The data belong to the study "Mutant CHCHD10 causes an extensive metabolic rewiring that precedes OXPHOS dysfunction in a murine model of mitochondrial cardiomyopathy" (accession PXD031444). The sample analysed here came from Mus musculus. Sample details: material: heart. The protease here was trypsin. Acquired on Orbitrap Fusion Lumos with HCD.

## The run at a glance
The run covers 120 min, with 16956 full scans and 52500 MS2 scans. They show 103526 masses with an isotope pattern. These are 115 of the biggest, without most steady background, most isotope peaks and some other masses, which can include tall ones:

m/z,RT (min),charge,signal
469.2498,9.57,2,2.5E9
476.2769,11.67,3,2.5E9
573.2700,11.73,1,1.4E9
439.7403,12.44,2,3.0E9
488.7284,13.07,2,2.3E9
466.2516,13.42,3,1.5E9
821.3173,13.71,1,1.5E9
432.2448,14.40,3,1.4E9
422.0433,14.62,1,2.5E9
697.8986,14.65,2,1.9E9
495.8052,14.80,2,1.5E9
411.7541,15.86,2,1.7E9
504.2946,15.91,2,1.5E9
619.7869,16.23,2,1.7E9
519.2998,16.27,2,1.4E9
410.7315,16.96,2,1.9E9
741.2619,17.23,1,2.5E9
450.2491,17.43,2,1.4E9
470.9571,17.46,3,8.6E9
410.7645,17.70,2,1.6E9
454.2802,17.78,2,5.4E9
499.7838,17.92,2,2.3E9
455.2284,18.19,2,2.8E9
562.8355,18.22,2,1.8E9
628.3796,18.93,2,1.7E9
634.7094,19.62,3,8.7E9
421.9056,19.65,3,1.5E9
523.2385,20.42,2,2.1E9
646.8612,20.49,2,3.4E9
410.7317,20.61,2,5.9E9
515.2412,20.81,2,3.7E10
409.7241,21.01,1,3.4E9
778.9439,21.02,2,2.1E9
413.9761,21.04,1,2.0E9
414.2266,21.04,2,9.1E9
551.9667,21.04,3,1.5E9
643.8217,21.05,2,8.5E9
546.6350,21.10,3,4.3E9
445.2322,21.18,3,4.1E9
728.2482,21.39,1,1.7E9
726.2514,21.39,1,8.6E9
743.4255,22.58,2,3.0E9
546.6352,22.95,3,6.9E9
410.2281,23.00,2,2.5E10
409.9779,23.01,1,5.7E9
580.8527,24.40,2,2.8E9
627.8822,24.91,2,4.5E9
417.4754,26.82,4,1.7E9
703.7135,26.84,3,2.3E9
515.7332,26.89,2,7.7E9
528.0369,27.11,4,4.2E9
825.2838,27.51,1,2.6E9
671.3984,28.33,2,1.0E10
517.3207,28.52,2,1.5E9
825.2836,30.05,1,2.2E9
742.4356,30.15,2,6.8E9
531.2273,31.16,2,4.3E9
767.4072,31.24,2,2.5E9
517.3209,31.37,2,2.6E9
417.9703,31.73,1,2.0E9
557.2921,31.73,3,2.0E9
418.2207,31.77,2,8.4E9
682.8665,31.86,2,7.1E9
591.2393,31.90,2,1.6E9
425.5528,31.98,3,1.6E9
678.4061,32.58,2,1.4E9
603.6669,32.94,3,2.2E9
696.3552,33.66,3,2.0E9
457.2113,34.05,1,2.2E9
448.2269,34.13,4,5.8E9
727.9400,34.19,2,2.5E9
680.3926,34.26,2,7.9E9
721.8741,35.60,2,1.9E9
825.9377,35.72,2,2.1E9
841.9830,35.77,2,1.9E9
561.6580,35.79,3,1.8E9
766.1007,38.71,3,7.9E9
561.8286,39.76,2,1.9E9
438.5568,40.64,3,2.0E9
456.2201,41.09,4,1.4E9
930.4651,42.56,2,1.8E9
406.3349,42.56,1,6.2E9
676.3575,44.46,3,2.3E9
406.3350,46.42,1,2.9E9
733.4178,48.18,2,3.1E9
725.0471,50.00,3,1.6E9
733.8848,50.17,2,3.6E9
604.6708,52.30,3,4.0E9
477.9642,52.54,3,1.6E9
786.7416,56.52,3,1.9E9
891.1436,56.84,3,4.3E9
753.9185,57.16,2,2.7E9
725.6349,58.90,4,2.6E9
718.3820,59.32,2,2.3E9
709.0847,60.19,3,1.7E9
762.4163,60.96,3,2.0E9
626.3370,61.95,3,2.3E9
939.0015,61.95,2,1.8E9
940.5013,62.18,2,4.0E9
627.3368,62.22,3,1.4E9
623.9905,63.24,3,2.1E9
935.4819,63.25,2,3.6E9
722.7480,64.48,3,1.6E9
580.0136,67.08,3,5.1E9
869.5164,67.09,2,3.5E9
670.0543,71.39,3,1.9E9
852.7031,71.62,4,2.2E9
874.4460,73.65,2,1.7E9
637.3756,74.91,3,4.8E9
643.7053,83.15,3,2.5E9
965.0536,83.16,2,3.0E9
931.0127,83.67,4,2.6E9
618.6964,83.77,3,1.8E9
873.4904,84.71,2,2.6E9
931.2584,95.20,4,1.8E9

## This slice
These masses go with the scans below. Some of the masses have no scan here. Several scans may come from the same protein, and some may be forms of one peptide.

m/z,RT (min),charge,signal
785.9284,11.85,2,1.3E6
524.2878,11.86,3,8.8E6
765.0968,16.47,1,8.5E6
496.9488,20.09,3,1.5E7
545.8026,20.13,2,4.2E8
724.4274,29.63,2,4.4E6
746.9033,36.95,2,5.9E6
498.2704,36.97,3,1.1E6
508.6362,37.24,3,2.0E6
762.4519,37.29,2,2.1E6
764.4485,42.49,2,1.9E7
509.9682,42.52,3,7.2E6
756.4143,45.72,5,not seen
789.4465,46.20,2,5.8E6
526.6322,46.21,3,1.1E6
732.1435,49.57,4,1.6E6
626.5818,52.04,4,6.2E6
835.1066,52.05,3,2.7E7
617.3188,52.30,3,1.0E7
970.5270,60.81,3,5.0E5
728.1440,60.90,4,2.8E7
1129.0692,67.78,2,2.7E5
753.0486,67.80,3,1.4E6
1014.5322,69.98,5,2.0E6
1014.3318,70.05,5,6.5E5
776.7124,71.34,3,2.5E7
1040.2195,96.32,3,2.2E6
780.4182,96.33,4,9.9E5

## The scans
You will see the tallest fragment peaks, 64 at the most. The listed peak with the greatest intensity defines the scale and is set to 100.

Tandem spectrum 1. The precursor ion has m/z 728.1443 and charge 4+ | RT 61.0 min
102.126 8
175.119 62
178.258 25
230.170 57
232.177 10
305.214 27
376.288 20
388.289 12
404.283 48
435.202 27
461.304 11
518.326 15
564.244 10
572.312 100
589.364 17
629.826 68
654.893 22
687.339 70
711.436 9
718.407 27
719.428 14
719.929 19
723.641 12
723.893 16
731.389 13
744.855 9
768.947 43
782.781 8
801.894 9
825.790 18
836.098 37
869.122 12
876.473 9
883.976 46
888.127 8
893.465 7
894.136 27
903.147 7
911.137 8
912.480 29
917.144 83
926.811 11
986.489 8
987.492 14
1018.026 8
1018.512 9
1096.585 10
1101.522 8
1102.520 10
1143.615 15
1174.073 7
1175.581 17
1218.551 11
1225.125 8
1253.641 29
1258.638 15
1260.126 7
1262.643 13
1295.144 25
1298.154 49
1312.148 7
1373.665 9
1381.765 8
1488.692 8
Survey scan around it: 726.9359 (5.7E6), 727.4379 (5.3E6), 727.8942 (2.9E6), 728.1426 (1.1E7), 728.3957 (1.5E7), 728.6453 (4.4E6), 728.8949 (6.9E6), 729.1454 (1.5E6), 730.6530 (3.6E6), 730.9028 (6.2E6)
What each peak is: 175.119: y1; 305.214: tag ion; 376.288: a1; 404.283: b1; 435.202: y3; 461.304: b2; 518.326: b3; 564.244: y4; 572.312: y6^2; 589.364: b4; 629.826: y7^2; 654.893: b8^2; 687.339: y8^2; 711.436: b9^2; 718.407: b5; 723.641: parent-H2O^4; 723.893: parent-NH3^4; 731.389: y13^3; 744.855: y9^2; 768.947: b10^2; 782.781: b14^3; 825.790: b15^3; 836.098: y17^3; 876.473: b7; 883.976: b12^2; 912.480: b17^3; 1096.585: y13^2; 1143.615: y6; 1225.125: y16^2; 1253.641: y17^2; 1258.638: y7; 1373.665: y8; 1488.692: y9
Peptide candidates: {"(+304.21)-VGGAEGTK(+304.21)LDDDFK(+304.21)EMER": 0.99}
From: Endophilin-A1 (Sh3gl2, Q62420)

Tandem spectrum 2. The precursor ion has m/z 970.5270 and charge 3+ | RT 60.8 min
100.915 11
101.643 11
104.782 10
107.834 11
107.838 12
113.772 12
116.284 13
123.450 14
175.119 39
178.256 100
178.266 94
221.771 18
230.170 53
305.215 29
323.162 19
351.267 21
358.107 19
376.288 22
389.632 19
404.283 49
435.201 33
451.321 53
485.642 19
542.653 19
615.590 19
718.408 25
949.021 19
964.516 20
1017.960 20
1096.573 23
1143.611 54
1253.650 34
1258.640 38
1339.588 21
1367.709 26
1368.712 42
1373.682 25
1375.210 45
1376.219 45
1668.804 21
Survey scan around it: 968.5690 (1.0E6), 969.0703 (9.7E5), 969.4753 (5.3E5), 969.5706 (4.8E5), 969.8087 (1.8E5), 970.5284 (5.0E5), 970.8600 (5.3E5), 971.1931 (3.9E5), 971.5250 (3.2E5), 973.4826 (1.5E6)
The same neutral mass as scan 1, in a different charge state and at about the same time. Recurring here: that scan's b5, y1, y3, y6, y7, y8, y13^2 and y17^2.
What each peak is: 175.119: y1; 305.215: tag ion; 376.288: a1; 404.283: b1; 435.201: y3; 718.408: b5; 964.516: parent-H2O^3; 1096.573: y13^2; 1143.611: y6; 1253.650: y17^2; 1258.640: y7; 1373.682: y8
Peptide candidates: {"(+304.21)-VGGAEGTK(+304.21)LDDDFK(+304.21)EMER": 0.90}
From: Endophilin-A1 (Sh3gl2, Q62420)

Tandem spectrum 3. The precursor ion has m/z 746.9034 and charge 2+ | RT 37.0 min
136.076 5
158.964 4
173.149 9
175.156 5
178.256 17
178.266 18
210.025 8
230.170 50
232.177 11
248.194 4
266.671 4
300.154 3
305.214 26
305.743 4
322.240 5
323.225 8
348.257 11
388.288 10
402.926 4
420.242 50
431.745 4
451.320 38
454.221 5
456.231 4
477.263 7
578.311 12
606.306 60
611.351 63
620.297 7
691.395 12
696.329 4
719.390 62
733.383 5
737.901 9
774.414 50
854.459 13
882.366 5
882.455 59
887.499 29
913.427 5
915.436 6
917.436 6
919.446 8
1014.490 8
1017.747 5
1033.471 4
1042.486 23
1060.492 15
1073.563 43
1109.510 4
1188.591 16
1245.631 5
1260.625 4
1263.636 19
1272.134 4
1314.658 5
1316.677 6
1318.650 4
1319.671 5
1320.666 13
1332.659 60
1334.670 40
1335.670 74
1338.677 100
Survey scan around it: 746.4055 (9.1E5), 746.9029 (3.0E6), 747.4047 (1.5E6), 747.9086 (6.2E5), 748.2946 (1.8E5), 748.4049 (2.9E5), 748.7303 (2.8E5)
What each peak is: 136.076: immonium Y; 300.154: internal-GEL; 305.214: tag ion; 420.242: b1; 451.320: y1; 477.263: b2; 578.311: a3; 606.306: b3; 611.351: y2; 691.395: a4; 719.390: b4; 737.901: parent-H2O^2; 774.414: y3; 854.459: a5; 882.455: b5; 887.499: y4; 1014.490: a6; 1042.486: b6; 1073.563: y6
Peptide candidates: {"(+304.21)-DGELYC(+57.02)K(+304.21)": 0.80, "(+304.21)-DGEIYC(+57.02)K(+304.21)": 0.20}
From: Cysteine and glycine-rich protein 3 (Csrp3, P50462) (or a close relative)

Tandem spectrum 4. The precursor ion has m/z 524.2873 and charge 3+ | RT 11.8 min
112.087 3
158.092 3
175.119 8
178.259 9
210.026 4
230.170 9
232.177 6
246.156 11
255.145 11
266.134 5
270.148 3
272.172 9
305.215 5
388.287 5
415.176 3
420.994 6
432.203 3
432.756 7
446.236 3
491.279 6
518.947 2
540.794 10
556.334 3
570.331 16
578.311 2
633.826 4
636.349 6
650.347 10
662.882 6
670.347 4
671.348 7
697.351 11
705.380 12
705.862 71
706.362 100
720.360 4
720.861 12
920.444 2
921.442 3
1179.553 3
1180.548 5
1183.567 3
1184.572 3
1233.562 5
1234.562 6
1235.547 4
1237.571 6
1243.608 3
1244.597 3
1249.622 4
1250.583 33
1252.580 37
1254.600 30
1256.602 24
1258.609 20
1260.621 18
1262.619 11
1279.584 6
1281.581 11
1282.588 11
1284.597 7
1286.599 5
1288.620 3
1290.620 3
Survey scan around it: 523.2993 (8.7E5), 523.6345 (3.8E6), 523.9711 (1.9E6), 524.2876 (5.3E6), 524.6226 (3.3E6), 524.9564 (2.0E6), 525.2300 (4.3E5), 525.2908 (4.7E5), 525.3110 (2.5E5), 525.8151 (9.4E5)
What each peak is: 112.087: immonium R-NH3; 158.092: y1-NH3; 175.119: y1; 255.145: y2-NH3; 272.172: y2; 305.215: tag ion; 415.176: y3-NH3; 432.203: y3; 432.756: y4^2; 491.279: b2; 540.794: y6^2; 570.331: b5^2; 578.311: b3; 650.347: b6^2
Peptide candidates: {"(+304.21)-GESEK(+304.21)C(+57.02)PR": 0.90}
From: Cysteine and glycine-rich protein 3 (Csrp3, P50462)

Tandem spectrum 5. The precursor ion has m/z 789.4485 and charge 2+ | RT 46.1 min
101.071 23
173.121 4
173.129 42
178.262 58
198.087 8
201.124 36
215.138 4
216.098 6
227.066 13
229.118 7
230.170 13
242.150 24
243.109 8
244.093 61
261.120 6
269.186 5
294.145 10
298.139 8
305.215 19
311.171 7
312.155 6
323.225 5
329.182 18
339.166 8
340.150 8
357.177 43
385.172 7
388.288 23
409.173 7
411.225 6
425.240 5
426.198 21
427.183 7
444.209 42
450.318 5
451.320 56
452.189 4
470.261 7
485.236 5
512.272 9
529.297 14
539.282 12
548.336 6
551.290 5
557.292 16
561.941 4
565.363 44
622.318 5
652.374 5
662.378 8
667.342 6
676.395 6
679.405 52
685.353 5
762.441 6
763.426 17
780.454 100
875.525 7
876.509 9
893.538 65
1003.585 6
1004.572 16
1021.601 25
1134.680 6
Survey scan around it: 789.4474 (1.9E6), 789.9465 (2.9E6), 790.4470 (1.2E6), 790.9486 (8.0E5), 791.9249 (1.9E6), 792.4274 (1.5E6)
What each peak is: 101.071: immonium Q; 173.129: a2; 198.087: internal-TN-H2O; 201.124: b2; 215.138: internal-LT; 216.098: internal-TN; 229.118: internal-DL; 242.150: internal-LQ; 244.093: internal-QD; 305.215: tag ion; 311.171: b3-H2O; 312.155: b3-NH3; 329.182: b3; 357.177: internal-LQD; 426.198: b4-H2O; 427.183: b4-NH3; 444.209: b4; 451.320: y1; 470.261: internal-LQDL; 485.236: internal-QDLQ; 529.297: a5; 539.282: b5-H2O; 548.336: y2-NH3; 557.292: b5; 565.363: y2; 662.378: y3-NH3; 667.342: b6-H2O; 679.405: y3; 685.353: b6; 762.441: y4-H2O; 763.426: y4-NH3; 780.454: y4; 875.525: y5-H2O; 876.509: y5-NH3; 893.538: y5; 1003.585: y6-H2O; 1004.572: y6-NH3; 1021.601: y6; 1134.680: y7
Peptide candidates: {"SLQDLQLTNNK(+304.21)": 0.99}
From: Lumican (Lum, P51885)

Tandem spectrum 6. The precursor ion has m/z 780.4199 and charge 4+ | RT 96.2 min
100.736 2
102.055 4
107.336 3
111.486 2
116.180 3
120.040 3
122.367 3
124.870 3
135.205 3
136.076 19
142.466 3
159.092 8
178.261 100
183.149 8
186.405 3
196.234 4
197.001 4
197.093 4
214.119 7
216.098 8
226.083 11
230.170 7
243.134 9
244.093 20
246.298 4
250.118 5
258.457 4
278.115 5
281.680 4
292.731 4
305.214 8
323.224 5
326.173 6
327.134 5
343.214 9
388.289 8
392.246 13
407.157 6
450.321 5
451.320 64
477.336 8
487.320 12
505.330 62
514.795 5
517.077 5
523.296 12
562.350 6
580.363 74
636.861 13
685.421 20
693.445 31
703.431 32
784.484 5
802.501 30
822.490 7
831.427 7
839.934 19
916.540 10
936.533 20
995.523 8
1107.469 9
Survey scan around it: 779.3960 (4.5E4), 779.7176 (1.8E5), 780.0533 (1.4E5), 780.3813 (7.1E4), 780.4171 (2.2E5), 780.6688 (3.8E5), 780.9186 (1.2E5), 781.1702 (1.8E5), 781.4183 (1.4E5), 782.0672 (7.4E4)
What each peak is: 102.055: immonium E; 136.076: immonium Y; 214.119: internal-VN; 216.098: internal-NE-CO; 226.083: internal-NE-H2O; 243.134: internal-LE; 244.093: internal-NE; 250.118: internal-NY-CO; 278.115: internal-NY; 281.680: y2-H2O^2; 305.214: tag ion; 327.134: internal-YY; 392.246: b1; 407.157: internal-ENY; 451.320: y1; 477.336: a2; 487.320: b2-H2O; 505.330: b2; 562.350: y2-H2O; 580.363: y2; 685.421: b4-H2O; 693.445: y3; 703.431: b4; 784.484: b5-H2O; 802.501: b5; 822.490: y4; 916.540: b6; 936.533: y5
Peptide candidates: {"(+304.21)-SIPTVNENLENYYLEVNELEK(+304.21)": 0.99}
From: Lumican (Lum, P51885)

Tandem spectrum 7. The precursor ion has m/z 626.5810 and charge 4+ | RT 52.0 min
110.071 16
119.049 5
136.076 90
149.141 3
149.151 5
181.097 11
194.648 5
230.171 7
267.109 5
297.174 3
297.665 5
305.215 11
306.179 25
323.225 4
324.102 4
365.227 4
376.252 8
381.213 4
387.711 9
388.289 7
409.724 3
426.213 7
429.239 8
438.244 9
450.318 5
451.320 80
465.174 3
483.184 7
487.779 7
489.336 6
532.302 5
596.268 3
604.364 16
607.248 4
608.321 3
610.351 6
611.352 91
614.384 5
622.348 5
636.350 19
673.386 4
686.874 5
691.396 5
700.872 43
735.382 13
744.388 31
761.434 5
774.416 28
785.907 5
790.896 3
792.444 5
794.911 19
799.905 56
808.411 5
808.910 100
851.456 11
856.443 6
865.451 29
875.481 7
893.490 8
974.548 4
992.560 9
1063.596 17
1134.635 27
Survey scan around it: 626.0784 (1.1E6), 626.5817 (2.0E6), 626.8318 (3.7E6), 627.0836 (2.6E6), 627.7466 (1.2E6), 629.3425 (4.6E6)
What each peak is: 110.071: immonium H; 136.076: immonium Y; 267.109: internal-HE; 297.665: y2-NH3^2; 305.215: tag ion; 306.179: y2^2; 324.102: internal-YC(+57.02); 376.252: b1; 387.711: y3^2; 451.320: y1; 483.184: internal-HESE; 489.336: b2; 604.364: b3; 611.352: y2; 636.350: b10^2; 673.386: b4-H2O; 691.396: b4; 700.872: b11^2; 735.382: b12-H2O^2; 744.388: b12^2; 774.416: y3; 792.444: b5; 799.905: b13-H2O^2; 808.910: b13^2; 856.443: y12^2; 865.451: b14^2; 875.481: b6-H2O; 893.490: b6; 974.548: b7-H2O; 992.560: b7; 1063.596: b8; 1134.635: b9
Peptide candidates: {"(+304.21)-ALDSTTVAAHESEIYC(+57.02)K(+304.21)": 0.99}
From: Cysteine and glycine-rich protein 3 (Csrp3, P50462)

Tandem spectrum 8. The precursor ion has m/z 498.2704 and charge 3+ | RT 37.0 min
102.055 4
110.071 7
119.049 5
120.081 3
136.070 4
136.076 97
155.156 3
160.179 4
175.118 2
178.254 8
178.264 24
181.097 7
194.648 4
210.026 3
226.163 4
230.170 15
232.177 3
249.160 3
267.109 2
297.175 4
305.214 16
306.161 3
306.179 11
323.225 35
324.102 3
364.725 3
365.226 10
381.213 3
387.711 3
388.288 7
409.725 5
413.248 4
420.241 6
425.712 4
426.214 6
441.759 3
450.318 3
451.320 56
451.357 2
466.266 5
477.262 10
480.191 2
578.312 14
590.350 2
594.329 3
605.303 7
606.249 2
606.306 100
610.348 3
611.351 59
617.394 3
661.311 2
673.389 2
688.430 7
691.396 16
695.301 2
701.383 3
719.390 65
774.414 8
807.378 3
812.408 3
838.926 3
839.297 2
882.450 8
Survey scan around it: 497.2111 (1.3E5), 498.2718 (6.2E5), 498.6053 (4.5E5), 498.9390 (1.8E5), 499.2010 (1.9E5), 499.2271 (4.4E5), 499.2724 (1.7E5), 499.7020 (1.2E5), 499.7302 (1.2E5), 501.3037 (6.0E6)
What each peak is: 102.055: immonium E; 136.076: immonium Y; 226.163: y1^2; 305.214: tag ion; 306.179: y2^2; 324.102: internal-YC(+57.02); 387.711: y3^2; 420.241: b1; 451.320: y1; 477.262: b2; 578.312: a3; 594.329: y2-NH3; 606.306: b3; 611.351: y2; 691.396: a4; 701.383: b4-H2O; 719.390: b4; 774.414: y3; 882.450: b5
Peptide candidates: {"(+304.21)-DGELYC(+57.02)K(+304.21)": 0.80, "(+304.21)-DGEIYC(+57.02)K(+304.21)": 0.15}
From: Cysteine and glycine-rich protein 3 (Csrp3, P50462) (or a close relative)

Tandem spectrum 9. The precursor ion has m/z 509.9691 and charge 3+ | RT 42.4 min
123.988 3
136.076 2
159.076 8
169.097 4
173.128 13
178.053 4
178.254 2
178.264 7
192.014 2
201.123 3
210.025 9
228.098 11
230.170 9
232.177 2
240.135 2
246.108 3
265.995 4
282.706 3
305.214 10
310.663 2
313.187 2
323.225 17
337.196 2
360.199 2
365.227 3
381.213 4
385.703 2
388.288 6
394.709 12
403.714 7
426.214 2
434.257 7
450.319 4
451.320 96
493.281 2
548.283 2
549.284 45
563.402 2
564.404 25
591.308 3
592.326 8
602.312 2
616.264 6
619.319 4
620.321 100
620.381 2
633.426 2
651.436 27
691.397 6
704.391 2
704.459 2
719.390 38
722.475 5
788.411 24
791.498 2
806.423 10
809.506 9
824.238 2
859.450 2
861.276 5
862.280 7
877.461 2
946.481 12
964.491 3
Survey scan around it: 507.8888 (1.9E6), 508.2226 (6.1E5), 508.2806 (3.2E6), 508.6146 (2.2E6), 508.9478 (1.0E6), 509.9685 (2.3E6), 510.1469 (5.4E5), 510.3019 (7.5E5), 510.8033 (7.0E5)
What each peak is: 159.076: internal-SA; 173.128: internal-SL-CO; 201.123: internal-SL; 228.098: internal-SAS-H2O; 246.108: internal-SAS; 282.706: y2^2; 305.214: tag ion; 434.257: b1; 451.320: y1; 549.284: b2; 564.404: y2; 592.326: a3; 602.312: b3-H2O; 620.321: b3; 633.426: y3-H2O; 651.436: y3; 691.397: a4; 704.459: y4-H2O; 719.390: b4; 722.475: y4; 788.411: b5-H2O; 791.498: y5-H2O; 806.423: b5; 809.506: y5; 859.450: b6-H2O; 877.461: b6; 946.481: b7-H2O; 964.491: b7
Peptide candidates: {"(+304.21)-EDAVSASLK(+304.21)": 0.99}
From: Lumican (Lum, P51885)

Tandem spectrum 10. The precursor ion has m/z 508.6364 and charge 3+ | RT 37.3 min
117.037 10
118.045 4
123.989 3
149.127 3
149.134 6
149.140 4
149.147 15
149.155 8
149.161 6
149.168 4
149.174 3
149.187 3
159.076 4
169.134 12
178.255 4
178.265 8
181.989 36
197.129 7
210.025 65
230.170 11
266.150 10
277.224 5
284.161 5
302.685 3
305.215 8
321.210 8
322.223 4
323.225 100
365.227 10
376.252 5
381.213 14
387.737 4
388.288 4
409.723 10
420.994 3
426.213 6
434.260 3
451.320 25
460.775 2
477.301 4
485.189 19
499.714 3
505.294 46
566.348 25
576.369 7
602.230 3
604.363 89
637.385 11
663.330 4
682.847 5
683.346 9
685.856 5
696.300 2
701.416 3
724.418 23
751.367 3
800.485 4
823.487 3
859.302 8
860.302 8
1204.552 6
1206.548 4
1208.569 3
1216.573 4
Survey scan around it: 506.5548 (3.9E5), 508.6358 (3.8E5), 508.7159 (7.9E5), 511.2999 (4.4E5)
What each peak is: 266.150: internal-PVS-H2O; 284.161: internal-PVS; 305.215: tag ion; 376.252: b1; 451.320: y1; 460.775: y6^2; 477.301: a2; 505.294: b2; 566.348: y2; 576.369: a3; 604.363: b3; 637.385: y3; 701.416: b4; 724.418: y4; 800.485: b5; 823.487: y5
Peptide candidates: {"(+304.21)-AEVPVSADK(+304.21)": 0.99}
From: Protein angel homolog 2 (Angel2, Q8K1C0)

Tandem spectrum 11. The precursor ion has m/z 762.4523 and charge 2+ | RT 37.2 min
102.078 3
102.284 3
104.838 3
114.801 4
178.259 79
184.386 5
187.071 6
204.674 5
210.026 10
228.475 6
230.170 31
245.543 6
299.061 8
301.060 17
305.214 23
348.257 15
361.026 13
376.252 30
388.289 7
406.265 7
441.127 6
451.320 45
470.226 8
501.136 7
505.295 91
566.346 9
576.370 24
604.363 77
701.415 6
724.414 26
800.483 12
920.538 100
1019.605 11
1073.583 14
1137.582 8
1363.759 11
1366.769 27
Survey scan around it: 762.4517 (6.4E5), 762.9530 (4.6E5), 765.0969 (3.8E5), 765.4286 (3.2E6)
Same neutral mass as scan 10, at another charge and at about the same time. Recurring here: scan 10's b1, b2, b3, b4, b5, y1, y2 and y4.
What each peak is: 187.071: internal-AD; 305.214: tag ion; 348.257: a1; 376.252: b1; 451.320: y1; 470.226: internal-PVSAD; 505.295: b2; 566.346: y2; 576.370: a3; 604.363: b3; 701.415: b4; 724.414: y4; 800.483: b5; 920.538: y6; 1019.605: y7; 1073.583: b8
Peptide candidates: {"(+304.21)-AEVPVSADK(+304.21)": 0.99}
From: Protein angel homolog 2 (Angel2, Q8K1C0)

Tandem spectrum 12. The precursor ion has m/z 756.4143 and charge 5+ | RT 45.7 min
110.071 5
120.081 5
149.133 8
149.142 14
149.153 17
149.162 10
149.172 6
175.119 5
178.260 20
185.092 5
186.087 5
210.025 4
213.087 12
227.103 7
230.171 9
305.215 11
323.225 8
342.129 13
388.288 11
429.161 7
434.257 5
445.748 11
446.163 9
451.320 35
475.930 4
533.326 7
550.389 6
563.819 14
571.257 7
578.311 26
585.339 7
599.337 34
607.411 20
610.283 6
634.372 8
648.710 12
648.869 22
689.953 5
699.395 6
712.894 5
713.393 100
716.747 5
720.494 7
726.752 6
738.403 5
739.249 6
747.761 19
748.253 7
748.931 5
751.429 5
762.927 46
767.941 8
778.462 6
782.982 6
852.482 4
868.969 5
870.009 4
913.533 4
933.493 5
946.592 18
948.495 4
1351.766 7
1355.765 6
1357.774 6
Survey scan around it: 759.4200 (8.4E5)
What each peak is: 110.071: immonium H; 185.092: internal-PD-CO; 186.087: internal-GQ; 213.087: internal-PD; 227.103: internal-PE; 305.215: tag ion; 342.129: internal-PDE; 429.161: internal-PDES; 451.320: y1; 475.930: b10^3; 550.389: y2; 563.819: b7^2; 599.337: b8^2; 607.411: y3; 648.869: b9^2; 689.953: y7^2; 713.393: b10^2; 720.494: y4; 762.927: b11^2; 782.982: y9^2; 868.969: b13^2; 870.009: y11^2; 913.533: y12^2; 933.493: b14^2; 946.592: y6
Peptide candidates: {"(+304.21)-RTLHEGQAVEVPDESSSSADK(+304.21)PELGVK(+304.21)": 0.99}
From: Cardiomyopathy-associated protein 5 (Cmya5, E9QLJ0)

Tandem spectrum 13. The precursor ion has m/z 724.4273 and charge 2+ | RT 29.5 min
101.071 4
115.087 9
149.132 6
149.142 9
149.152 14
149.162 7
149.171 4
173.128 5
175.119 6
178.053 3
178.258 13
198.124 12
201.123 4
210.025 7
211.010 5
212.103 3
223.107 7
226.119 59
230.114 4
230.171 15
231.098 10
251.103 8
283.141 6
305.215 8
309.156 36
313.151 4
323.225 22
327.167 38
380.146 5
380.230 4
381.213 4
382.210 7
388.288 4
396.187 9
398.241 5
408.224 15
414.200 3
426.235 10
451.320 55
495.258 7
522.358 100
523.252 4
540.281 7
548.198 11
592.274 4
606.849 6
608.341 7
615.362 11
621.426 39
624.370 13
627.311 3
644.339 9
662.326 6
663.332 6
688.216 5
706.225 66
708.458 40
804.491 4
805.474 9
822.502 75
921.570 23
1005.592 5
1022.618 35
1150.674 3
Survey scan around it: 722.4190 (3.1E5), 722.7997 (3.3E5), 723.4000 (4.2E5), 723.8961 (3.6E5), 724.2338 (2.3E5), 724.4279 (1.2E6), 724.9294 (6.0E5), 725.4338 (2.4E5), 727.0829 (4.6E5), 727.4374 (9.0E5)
What each peak is: 101.071: immonium Q; 173.128: a2; 198.124: internal-PQ-CO; 201.123: b2; 212.103: internal-QT-H2O; 226.119: internal-PQ; 230.114: internal-QT; 305.215: tag ion; 309.156: internal-PQT-H2O; 313.151: internal-SPQ; 327.167: internal-PQT; 398.241: a4; 408.224: b4-H2O; 414.200: internal-SPQT; 426.235: b4; 451.320: y1; 522.358: y2; 540.281: internal-PQTVN; 608.341: b6-H2O; 615.362: y9-H2O^2; 621.426: y3; 624.370: y9^2; 627.311: internal-PQTVNS; 708.458: y4; 804.491: y5-H2O; 805.474: y5-NH3; 822.502: y5; 921.570: y6; 1005.592: y7-NH3; 1022.618: y7; 1150.674: y8
Peptide candidates: {"LSPQTVNSVAK(+304.21)": 0.99}
From: Sorcin (Sri, Q6P069)

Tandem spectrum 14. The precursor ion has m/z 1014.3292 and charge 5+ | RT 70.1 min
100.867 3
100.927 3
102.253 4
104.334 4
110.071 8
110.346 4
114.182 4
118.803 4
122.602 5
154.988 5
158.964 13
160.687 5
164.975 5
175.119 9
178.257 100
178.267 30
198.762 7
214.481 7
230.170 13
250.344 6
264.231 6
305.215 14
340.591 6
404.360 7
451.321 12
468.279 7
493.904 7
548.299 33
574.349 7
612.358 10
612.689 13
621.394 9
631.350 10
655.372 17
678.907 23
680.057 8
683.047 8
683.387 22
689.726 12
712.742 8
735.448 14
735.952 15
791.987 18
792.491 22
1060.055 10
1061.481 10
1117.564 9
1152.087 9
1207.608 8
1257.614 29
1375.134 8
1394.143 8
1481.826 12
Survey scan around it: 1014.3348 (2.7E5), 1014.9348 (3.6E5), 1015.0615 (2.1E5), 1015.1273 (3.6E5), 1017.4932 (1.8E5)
What each peak is: 110.071: immonium H; 175.119: y1; 305.215: tag ion; 468.279: b1; 612.358: b10^3; 612.689: b10^3 isotope; 621.394: b5^2; 631.350: y5; 655.372: b11^3; 678.907: b6^2; 735.448: b7^2; 735.952: b7^2 isotope; 791.987: b8^2; 792.491: b8^2 isotope; 1061.481: y9; 1152.087: y18^2; 1207.608: y19-NH3^2; 1257.614: y11
Peptide candidates: {"(+304.21)-YILK(+304.21)DDILHDETVTQEDQGQGLEEK(+304.21)PVGEEDSQQLR": 0.90}
From: Cardiomyopathy-associated protein 5 (Cmya5, E9QLJ0)

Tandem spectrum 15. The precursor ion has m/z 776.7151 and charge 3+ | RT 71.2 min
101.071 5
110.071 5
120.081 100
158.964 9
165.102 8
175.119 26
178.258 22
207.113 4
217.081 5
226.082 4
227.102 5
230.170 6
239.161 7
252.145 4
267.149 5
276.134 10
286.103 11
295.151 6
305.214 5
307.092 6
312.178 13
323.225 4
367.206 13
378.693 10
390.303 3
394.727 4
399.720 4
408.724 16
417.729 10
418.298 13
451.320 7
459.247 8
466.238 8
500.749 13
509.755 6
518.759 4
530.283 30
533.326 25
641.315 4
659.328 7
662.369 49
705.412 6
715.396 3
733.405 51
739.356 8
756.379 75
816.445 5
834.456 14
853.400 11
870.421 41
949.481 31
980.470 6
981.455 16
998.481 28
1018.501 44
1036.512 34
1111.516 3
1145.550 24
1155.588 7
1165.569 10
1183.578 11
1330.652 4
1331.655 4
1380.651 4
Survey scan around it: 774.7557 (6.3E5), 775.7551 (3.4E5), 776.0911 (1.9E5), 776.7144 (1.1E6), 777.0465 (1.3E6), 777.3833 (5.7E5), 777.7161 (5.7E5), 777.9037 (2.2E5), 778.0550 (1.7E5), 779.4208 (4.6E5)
What each peak is: 101.071: immonium Q; 110.071: immonium H; 120.081: immonium F; 175.119: y1; 217.081: internal-TD; 227.102: internal-PE; 276.134: internal-FQ; 295.151: y2-NH3; 305.214: tag ion; 312.178: y2; 378.693: y6^2; 390.303: a1; 418.298: b1; 459.247: y3; 530.283: y4; 533.326: b2; 641.315: y5-H2O; 659.328: y5; 662.369: b3; 705.412: a4; 715.396: b4-H2O; 733.405: b4; 739.356: y6-NH3; 756.379: y6; 816.445: b5-H2O; 834.456: b5; 853.400: y7-NH3; 870.421: y7; 949.481: b6; 980.470: y8-H2O; 981.455: y8-NH3; 998.481: y8; 1018.501: b7-H2O; 1036.512: b7; 1145.550: y9; 1155.588: a8; 1165.569: b8-H2O; 1183.578: b8; 1330.652: b9; 1331.655: b9 isotope
Peptide candidates: {"(+304.21)-LDEATDSFFQNPEAFHR": 0.99}
From: DCN1-like protein 2 (Dcun1d2, Q8BZJ7)

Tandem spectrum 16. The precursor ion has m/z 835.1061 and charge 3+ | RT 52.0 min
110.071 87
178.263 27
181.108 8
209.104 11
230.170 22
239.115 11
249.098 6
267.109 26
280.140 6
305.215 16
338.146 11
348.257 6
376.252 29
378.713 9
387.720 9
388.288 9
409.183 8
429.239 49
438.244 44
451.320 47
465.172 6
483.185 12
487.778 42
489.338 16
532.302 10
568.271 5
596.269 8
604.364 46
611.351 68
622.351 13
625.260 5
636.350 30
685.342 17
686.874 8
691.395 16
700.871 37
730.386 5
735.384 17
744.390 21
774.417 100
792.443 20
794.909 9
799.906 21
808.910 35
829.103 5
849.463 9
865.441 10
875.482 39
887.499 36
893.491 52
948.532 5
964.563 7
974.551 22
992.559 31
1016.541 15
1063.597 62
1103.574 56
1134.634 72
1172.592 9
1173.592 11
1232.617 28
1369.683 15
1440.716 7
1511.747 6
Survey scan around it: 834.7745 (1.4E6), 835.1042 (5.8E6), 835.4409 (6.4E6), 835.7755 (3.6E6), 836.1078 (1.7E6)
The same neutral mass as scan 7, in a different charge state and at about the same time. Recurring here: that scan's b9, b10^2, b11^2, b12^2, b13^2, y1, y2 and y3.
What each peak is: 110.071: immonium H; 181.108: internal-AH-CO; 209.104: internal-AH; 239.115: internal-HE-CO; 249.098: internal-HE-H2O; 267.109: internal-HE; 280.140: internal-AAH; 305.215: tag ion; 338.146: internal-AHE; 348.257: a1; 376.252: b1; 409.183: internal-AAHE; 451.320: y1; 483.185: internal-HESE; 489.338: b2; 604.364: b3; 611.351: y2; 636.350: b10^2; 685.342: y8^2; 691.395: b4; 700.871: b11^2; 735.384: b12-H2O^2; 744.390: b12^2; 774.417: y3; 792.443: b5; 799.906: b13-H2O^2; 808.910: b13^2; 829.103: parent-H2O^3; 875.482: b6-H2O; 887.499: y4; 893.491: b6; 964.563: a7; 974.551: b7-H2O; 992.559: b7; 1016.541: y5; 1063.597: b8; 1103.574: y6; 1134.634: b9; 1232.617: y7; 1369.683: y8; 1440.716: y9; 1511.747: y10
Peptide candidates: {"(+304.21)-ALDSTTVAAHESEIYC(+57.02)K(+304.21)": 0.99}
From: Cysteine and glycine-rich protein 3 (Csrp3, P50462)

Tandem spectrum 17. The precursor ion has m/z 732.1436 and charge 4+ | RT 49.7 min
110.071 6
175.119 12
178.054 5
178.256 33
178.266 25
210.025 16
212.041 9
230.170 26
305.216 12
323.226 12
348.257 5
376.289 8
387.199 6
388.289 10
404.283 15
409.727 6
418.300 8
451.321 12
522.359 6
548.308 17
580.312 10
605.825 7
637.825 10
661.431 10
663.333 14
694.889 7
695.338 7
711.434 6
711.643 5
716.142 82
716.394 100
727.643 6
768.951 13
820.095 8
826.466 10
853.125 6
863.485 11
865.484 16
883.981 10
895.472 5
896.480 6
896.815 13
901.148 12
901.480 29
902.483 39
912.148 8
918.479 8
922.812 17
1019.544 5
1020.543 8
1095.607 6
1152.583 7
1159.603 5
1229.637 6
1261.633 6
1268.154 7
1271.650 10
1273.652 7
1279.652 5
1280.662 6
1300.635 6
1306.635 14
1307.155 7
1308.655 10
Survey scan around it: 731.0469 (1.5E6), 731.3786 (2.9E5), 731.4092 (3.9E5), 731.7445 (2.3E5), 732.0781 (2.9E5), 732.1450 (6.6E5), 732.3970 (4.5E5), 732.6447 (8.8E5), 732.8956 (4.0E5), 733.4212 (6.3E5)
Relative to scan 2, the neutral mass is about 15.99 Da heavier. Recurring here: that scan's b1 and y1. Moved by the same mass, divided by the ion's charge: that scan's y6 to 1159.603, y17^2 to 1261.633.
What each peak is: 175.119: y1; 305.216: tag ion; 376.289: a1; 387.199: y3-CH4SO; 404.283: b1; 548.308: y6-CH4SO^2; 580.312: y6^2; 605.825: y7-CH4SO^2; 637.825: y7^2; 695.338: y8^2; 711.434: b9^2; 716.142: parent-CH4SO^4; 716.394: parent-CH4SO^4 isotope; 727.643: parent-H2O^4; 768.951: b10^2; 826.466: b11^2; 883.981: b12^2; 1159.603: y6; 1229.637: y17-CH4SO^2; 1261.633: y17^2
Peptide candidates: {"(+304.21)-VGGAEGTK(+304.21)LDDDFK(+304.21)EM(+15.99)ER": 0.90}
From: Endophilin-A1 (Sh3gl2, Q62420)

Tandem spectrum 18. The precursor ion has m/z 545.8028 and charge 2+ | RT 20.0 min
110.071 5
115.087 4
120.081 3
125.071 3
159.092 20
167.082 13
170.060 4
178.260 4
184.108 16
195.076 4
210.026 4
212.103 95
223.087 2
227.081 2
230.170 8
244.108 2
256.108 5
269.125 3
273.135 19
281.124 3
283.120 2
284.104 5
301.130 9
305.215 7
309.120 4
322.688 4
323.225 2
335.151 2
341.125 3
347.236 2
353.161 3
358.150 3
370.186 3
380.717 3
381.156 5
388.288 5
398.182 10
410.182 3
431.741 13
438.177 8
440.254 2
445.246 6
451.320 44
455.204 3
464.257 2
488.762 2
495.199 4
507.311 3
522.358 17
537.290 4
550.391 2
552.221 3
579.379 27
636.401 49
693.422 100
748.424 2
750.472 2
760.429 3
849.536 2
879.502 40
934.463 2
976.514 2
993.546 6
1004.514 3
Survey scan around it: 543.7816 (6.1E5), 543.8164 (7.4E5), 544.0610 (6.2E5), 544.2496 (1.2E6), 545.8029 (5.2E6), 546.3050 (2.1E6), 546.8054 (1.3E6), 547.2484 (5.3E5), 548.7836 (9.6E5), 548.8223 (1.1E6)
What each peak is: 159.092: immonium W; 184.108: a2; 195.076: b2-NH3; 212.103: b2; 244.108: internal-WG; 273.135: internal-NW-CO; 301.130: internal-NW; 305.215: tag ion; 358.150: internal-NWG; 370.186: a3; 381.156: b3-NH3; 398.182: b3; 431.741: y6-NH3^2; 438.177: b4-NH3; 440.254: y6^2; 451.320: y1; 455.204: b4; 488.762: y7-NH3^2; 495.199: b5-NH3; 522.358: y2; 537.290: parent-NH3^2; 552.221: b6-NH3; 579.379: y3; 636.401: y4; 693.422: y5; 879.502: y6; 976.514: y7-NH3; 993.546: y7
Peptide candidates: {"PNWGGGAK(+304.21)": 0.99}
From: Cysteine and glycine-rich protein 3 (Csrp3, P50462)

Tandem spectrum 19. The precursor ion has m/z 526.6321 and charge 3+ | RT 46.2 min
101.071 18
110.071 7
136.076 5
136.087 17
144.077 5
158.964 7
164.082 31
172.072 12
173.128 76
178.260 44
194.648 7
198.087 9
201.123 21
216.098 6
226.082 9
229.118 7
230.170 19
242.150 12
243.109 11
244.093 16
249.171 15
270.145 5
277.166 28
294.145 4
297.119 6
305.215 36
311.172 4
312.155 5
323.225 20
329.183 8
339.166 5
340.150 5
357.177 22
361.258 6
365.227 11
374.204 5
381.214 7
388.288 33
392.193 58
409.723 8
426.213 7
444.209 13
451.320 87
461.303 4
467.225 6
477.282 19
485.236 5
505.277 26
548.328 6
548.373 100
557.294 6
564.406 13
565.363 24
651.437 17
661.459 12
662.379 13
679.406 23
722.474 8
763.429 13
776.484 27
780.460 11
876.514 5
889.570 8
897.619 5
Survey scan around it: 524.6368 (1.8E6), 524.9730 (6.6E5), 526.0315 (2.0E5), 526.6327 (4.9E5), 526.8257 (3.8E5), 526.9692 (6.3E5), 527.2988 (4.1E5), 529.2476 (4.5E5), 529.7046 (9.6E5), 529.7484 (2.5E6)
The same neutral mass as scan 5, in a different charge state and at about the same time. Recurring here: that scan's b2, b3, b4, b5, y1, y2, y3 and y4.
What each peak is: 101.071: immonium Q; 173.128: a2; 201.123: b2; 305.215: tag ion; 311.172: b3-H2O; 312.155: b3-NH3; 329.183: b3; 357.177: internal-LQD; 444.209: b4; 451.320: y1; 485.236: internal-QDLQ; 557.294: b5; 565.363: y2; 662.379: y3-NH3; 679.406: y3; 763.429: y4-NH3; 780.460: y4; 876.514: y5-NH3
Peptide candidates: {"SLQDLQLTNNK(+304.21)": 0.99}
From: Lumican (Lum, P51885)

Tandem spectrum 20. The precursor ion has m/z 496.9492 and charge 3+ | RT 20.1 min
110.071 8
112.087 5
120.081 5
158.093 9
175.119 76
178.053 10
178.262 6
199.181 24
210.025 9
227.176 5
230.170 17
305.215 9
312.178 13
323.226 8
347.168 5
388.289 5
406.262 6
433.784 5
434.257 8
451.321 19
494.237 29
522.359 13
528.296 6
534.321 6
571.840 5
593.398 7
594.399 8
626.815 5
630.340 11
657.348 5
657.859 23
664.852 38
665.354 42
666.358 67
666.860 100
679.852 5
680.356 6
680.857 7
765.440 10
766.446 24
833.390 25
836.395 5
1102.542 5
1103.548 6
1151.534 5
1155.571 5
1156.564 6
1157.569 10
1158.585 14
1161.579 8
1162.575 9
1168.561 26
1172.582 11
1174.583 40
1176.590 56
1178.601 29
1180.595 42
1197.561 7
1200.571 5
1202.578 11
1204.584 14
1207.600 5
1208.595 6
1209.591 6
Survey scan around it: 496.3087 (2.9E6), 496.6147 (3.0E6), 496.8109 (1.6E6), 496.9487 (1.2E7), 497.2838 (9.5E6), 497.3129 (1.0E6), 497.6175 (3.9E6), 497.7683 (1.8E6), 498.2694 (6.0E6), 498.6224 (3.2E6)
What each peak is: 112.087: immonium R-NH3; 120.081: immonium F; 158.093: y1-NH3; 175.119: y1; 305.215: tag ion; 347.168: y3; 406.262: a1; 433.784: b2^2; 434.257: b1; 494.237: y4; 528.296: y6^2; 571.840: b4^2; 657.859: b6^2
Peptide candidates: {"(+304.21)-EK(+304.21)EFGDR": 0.98}
From: Peroxiredoxin-like 2A (Prxl2a, Q9CYH2)

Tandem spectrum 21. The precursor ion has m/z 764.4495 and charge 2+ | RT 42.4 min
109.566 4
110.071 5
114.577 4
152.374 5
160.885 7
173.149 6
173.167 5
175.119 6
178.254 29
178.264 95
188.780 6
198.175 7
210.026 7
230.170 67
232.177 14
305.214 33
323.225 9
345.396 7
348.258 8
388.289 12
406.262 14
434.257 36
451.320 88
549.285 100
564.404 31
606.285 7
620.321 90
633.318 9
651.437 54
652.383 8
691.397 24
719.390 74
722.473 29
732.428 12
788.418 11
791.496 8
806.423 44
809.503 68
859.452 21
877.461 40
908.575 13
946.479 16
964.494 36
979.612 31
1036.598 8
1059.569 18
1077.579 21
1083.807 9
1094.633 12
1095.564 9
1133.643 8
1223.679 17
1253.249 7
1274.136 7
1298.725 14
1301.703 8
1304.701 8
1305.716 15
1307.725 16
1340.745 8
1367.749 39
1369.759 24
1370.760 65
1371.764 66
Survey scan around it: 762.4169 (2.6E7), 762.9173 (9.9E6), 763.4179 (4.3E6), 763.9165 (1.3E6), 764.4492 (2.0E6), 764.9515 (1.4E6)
Same neutral mass as scan 9, at another charge and at about the same time. The peaks in common include that scan's b5, b6, b7, y1, y2, y3, y4 and y5.
What each peak is: 305.214: tag ion; 406.262: a1; 434.257: b1; 451.320: y1; 549.285: b2; 564.404: y2; 620.321: b3; 651.437: y3; 691.397: a4; 719.390: b4; 722.473: y4; 788.418: b5-H2O; 791.496: y5-H2O; 806.423: b5; 809.503: y5; 859.452: b6-H2O; 877.461: b6; 908.575: y6; 946.479: b7-H2O; 964.494: b7; 979.612: y7; 1059.569: b8-H2O; 1077.579: b8; 1094.633: y8
Peptide candidates: {"(+304.21)-EDAVSASLK(+304.21)": 0.99}
From: Lumican (Lum, P51885)

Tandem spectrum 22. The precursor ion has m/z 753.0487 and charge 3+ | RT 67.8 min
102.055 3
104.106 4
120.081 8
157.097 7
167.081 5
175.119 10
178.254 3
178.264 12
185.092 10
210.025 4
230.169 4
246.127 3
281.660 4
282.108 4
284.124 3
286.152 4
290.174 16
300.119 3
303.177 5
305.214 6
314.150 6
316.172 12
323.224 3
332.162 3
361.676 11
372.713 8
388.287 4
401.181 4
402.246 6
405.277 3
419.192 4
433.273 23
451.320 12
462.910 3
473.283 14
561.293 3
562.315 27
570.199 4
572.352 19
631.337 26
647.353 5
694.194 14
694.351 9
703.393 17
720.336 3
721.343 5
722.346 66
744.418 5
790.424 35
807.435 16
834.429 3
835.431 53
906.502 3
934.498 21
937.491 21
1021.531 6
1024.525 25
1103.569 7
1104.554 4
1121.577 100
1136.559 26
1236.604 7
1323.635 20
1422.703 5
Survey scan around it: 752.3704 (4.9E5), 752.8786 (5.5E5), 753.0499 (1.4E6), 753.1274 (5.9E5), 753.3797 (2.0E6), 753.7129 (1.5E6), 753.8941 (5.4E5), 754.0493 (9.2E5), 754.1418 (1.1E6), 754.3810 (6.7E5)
What each peak is: 102.055: immonium E; 120.081: immonium F; 157.097: internal-PS-CO; 167.081: internal-PS-H2O; 175.119: y1; 185.092: internal-PS; 282.108: internal-SDP-H2O; 286.152: y2-NH3; 300.119: internal-SDP; 303.177: y2; 305.214: tag ion; 314.150: internal-PSF-H2O; 332.162: internal-PSF; 402.246: y3; 405.277: a1; 419.192: internal-PSFS; 433.273: b1; 473.283: y4; 561.293: y10^2; 562.315: b2; 572.352: y5; 694.351: a3; 703.393: y6; 722.346: b3; 790.424: y7; 807.435: a4; 835.431: b4; 906.502: a5; 934.498: b5; 937.491: y8; 1021.531: b6; 1024.525: y9; 1103.569: y10-H2O; 1104.554: y10-NH3; 1121.577: y10; 1136.559: b7; 1236.604: y11; 1323.635: y12; 1422.703: y13
Peptide candidates: {"(+304.21)-QEC(+57.02)IVSDPSFSMVAVQR": 0.99}
From: Cardiomyopathy-associated protein 5 (Cmya5, E9QLJ0)

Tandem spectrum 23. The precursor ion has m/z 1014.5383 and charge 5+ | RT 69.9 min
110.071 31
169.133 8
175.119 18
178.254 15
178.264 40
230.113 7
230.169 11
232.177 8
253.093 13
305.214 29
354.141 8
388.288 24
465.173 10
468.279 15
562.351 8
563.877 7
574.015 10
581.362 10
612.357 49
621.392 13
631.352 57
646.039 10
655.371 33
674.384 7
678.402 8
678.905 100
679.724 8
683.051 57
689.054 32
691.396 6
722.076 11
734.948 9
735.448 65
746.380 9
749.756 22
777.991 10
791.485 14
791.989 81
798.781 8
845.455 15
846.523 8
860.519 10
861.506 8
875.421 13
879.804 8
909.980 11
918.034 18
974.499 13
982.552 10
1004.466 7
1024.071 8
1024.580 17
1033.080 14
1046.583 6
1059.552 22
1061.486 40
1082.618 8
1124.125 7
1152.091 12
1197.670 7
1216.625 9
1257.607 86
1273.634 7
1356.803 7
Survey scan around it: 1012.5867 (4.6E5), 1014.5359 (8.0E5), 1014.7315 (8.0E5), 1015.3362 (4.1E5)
What each peak is: 110.071: immonium H; 175.119: y1; 230.113: internal-TQ; 253.093: internal-HD; 305.214: tag ion; 468.279: b1; 562.351: internal-EK(+304.21); 563.877: b4^2; 574.015: b9^3; 581.362: b2; 612.357: b10^3; 621.392: b5^2; 631.352: y5; 655.371: b11^3; 678.905: b6^2; 689.054: b12^3; 691.396: internal-EEK(+304.21); 722.076: b13^3; 735.448: b7^2; 746.380: y6; 791.989: b8^2; 845.455: y12^2; 860.519: b9^2; 875.421: y7; 879.804: b17^3; 909.980: y13^2; 918.034: b10^2; 974.499: y14^2; 982.552: b11^2; 1004.466: y8; 1024.071: b12-H2O^2; 1024.580: b12-H2O^2 isotope; 1033.080: b12^2; 1059.552: y16^2; 1061.486: y9; 1082.618: b13^2; 1124.125: b14-H2O^2; 1152.091: y18^2; 1257.607: y11; 1273.634: y20^2; 1356.803: b6
Peptide candidates: {"(+304.21)-YILK(+304.21)DDILHDETVTQEDQGQGLEEK(+304.21)PVGEEDSQQLR selected as M+1": 0.85}
From: Cardiomyopathy-associated protein 5 (Cmya5, E9QLJ0)

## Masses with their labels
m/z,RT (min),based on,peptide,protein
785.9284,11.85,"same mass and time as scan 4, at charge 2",(+304.21)-GESEK(+304.21)C(+57.02)PR,Csrp3
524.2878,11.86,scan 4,(+304.21)-GESEK(+304.21)C(+57.02)PR,Csrp3
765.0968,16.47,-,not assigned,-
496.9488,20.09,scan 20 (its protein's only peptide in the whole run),(+304.21)-EK(+304.21)EFGDR,Prxl2a (rests on one peptide)
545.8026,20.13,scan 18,PNWGGGAK(+304.21),Csrp3
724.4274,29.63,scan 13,LSPQTVNSVAK(+304.21),Sri
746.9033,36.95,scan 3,(+304.21)-DGELYC(+57.02)K(+304.21) (I or L uncertain),Csrp3 (or a close relative)
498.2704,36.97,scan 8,(+304.21)-DGELYC(+57.02)K(+304.21) (I or L uncertain),Csrp3 (or a close relative)
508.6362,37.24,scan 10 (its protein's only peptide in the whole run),(+304.21)-AEVPVSADK(+304.21),Angel2 (rests on one peptide)
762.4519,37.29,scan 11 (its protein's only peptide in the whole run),(+304.21)-AEVPVSADK(+304.21),Angel2 (rests on one peptide)
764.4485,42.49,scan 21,(+304.21)-EDAVSASLK(+304.21),Lum
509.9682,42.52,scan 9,(+304.21)-EDAVSASLK(+304.21),Lum
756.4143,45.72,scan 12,(+304.21)-RTLHEGQAVEVPDESSSSADK(+304.21)PELGVK(+304.21),Cmya5
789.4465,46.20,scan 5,SLQDLQLTNNK(+304.21),Lum
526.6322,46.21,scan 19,SLQDLQLTNNK(+304.21),Lum
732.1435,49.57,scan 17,(+304.21)-VGGAEGTK(+304.21)LDDDFK(+304.21)EM(+15.99)ER,Sh3gl2
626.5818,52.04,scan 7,(+304.21)-ALDSTTVAAHESEIYC(+57.02)K(+304.21),Csrp3
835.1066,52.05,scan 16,(+304.21)-ALDSTTVAAHESEIYC(+57.02)K(+304.21),Csrp3
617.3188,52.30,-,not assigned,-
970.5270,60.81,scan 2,(+304.21)-VGGAEGTK(+304.21)LDDDFK(+304.21)EMER,Sh3gl2
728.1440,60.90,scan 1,(+304.21)-VGGAEGTK(+304.21)LDDDFK(+304.21)EMER,Sh3gl2
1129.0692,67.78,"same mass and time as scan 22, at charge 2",(+304.21)-QEC(+57.02)IVSDPSFSMVAVQR,Cmya5
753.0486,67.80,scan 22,(+304.21)-QEC(+57.02)IVSDPSFSMVAVQR,Cmya5
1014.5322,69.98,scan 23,(+304.21)-YILK(+304.21)DDILHDETVTQEDQGQGLEEK(+304.21)PVGEEDSQQLR selected as M+1,Cmya5
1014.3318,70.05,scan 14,(+304.21)-YILK(+304.21)DDILHDETVTQEDQGQGLEEK(+304.21)PVGEEDSQQLR,Cmya5
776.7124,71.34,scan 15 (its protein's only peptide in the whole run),(+304.21)-LDEATDSFFQNPEAFHR,Dcun1d2 (rests on one peptide)
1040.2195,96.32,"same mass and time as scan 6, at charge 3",(+304.21)-SIPTVNENLENYYLEVNELEK(+304.21),Lum
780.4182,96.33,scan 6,(+304.21)-SIPTVNENLENYYLEVNELEK(+304.21),Lum

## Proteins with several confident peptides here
- Scans 3, 4, 7, 8, 16 and 18: 4 peptides of Cysteine and glycine-rich protein 3 (Csrp3, P50462). These scans cover residues 2-9, 43-59, 115-122 and 163-169 of its 194 residues. 1 of the peptides could also come from a close relative.
- Scans 5, 6, 9, 19 and 21: 3 peptides of Lumican (Lum, P51885). These scans cover residues 138-148, 173-181 and 268-288 of its 338 residues.
- Scans 12, 14, 22 and 23: 3 peptides of Cardiomyopathy-associated protein 5 (Cmya5, E9QLJ0). These scans cover residues 62-78, 1704-1730 and 2855-2890 of its 3676 residues.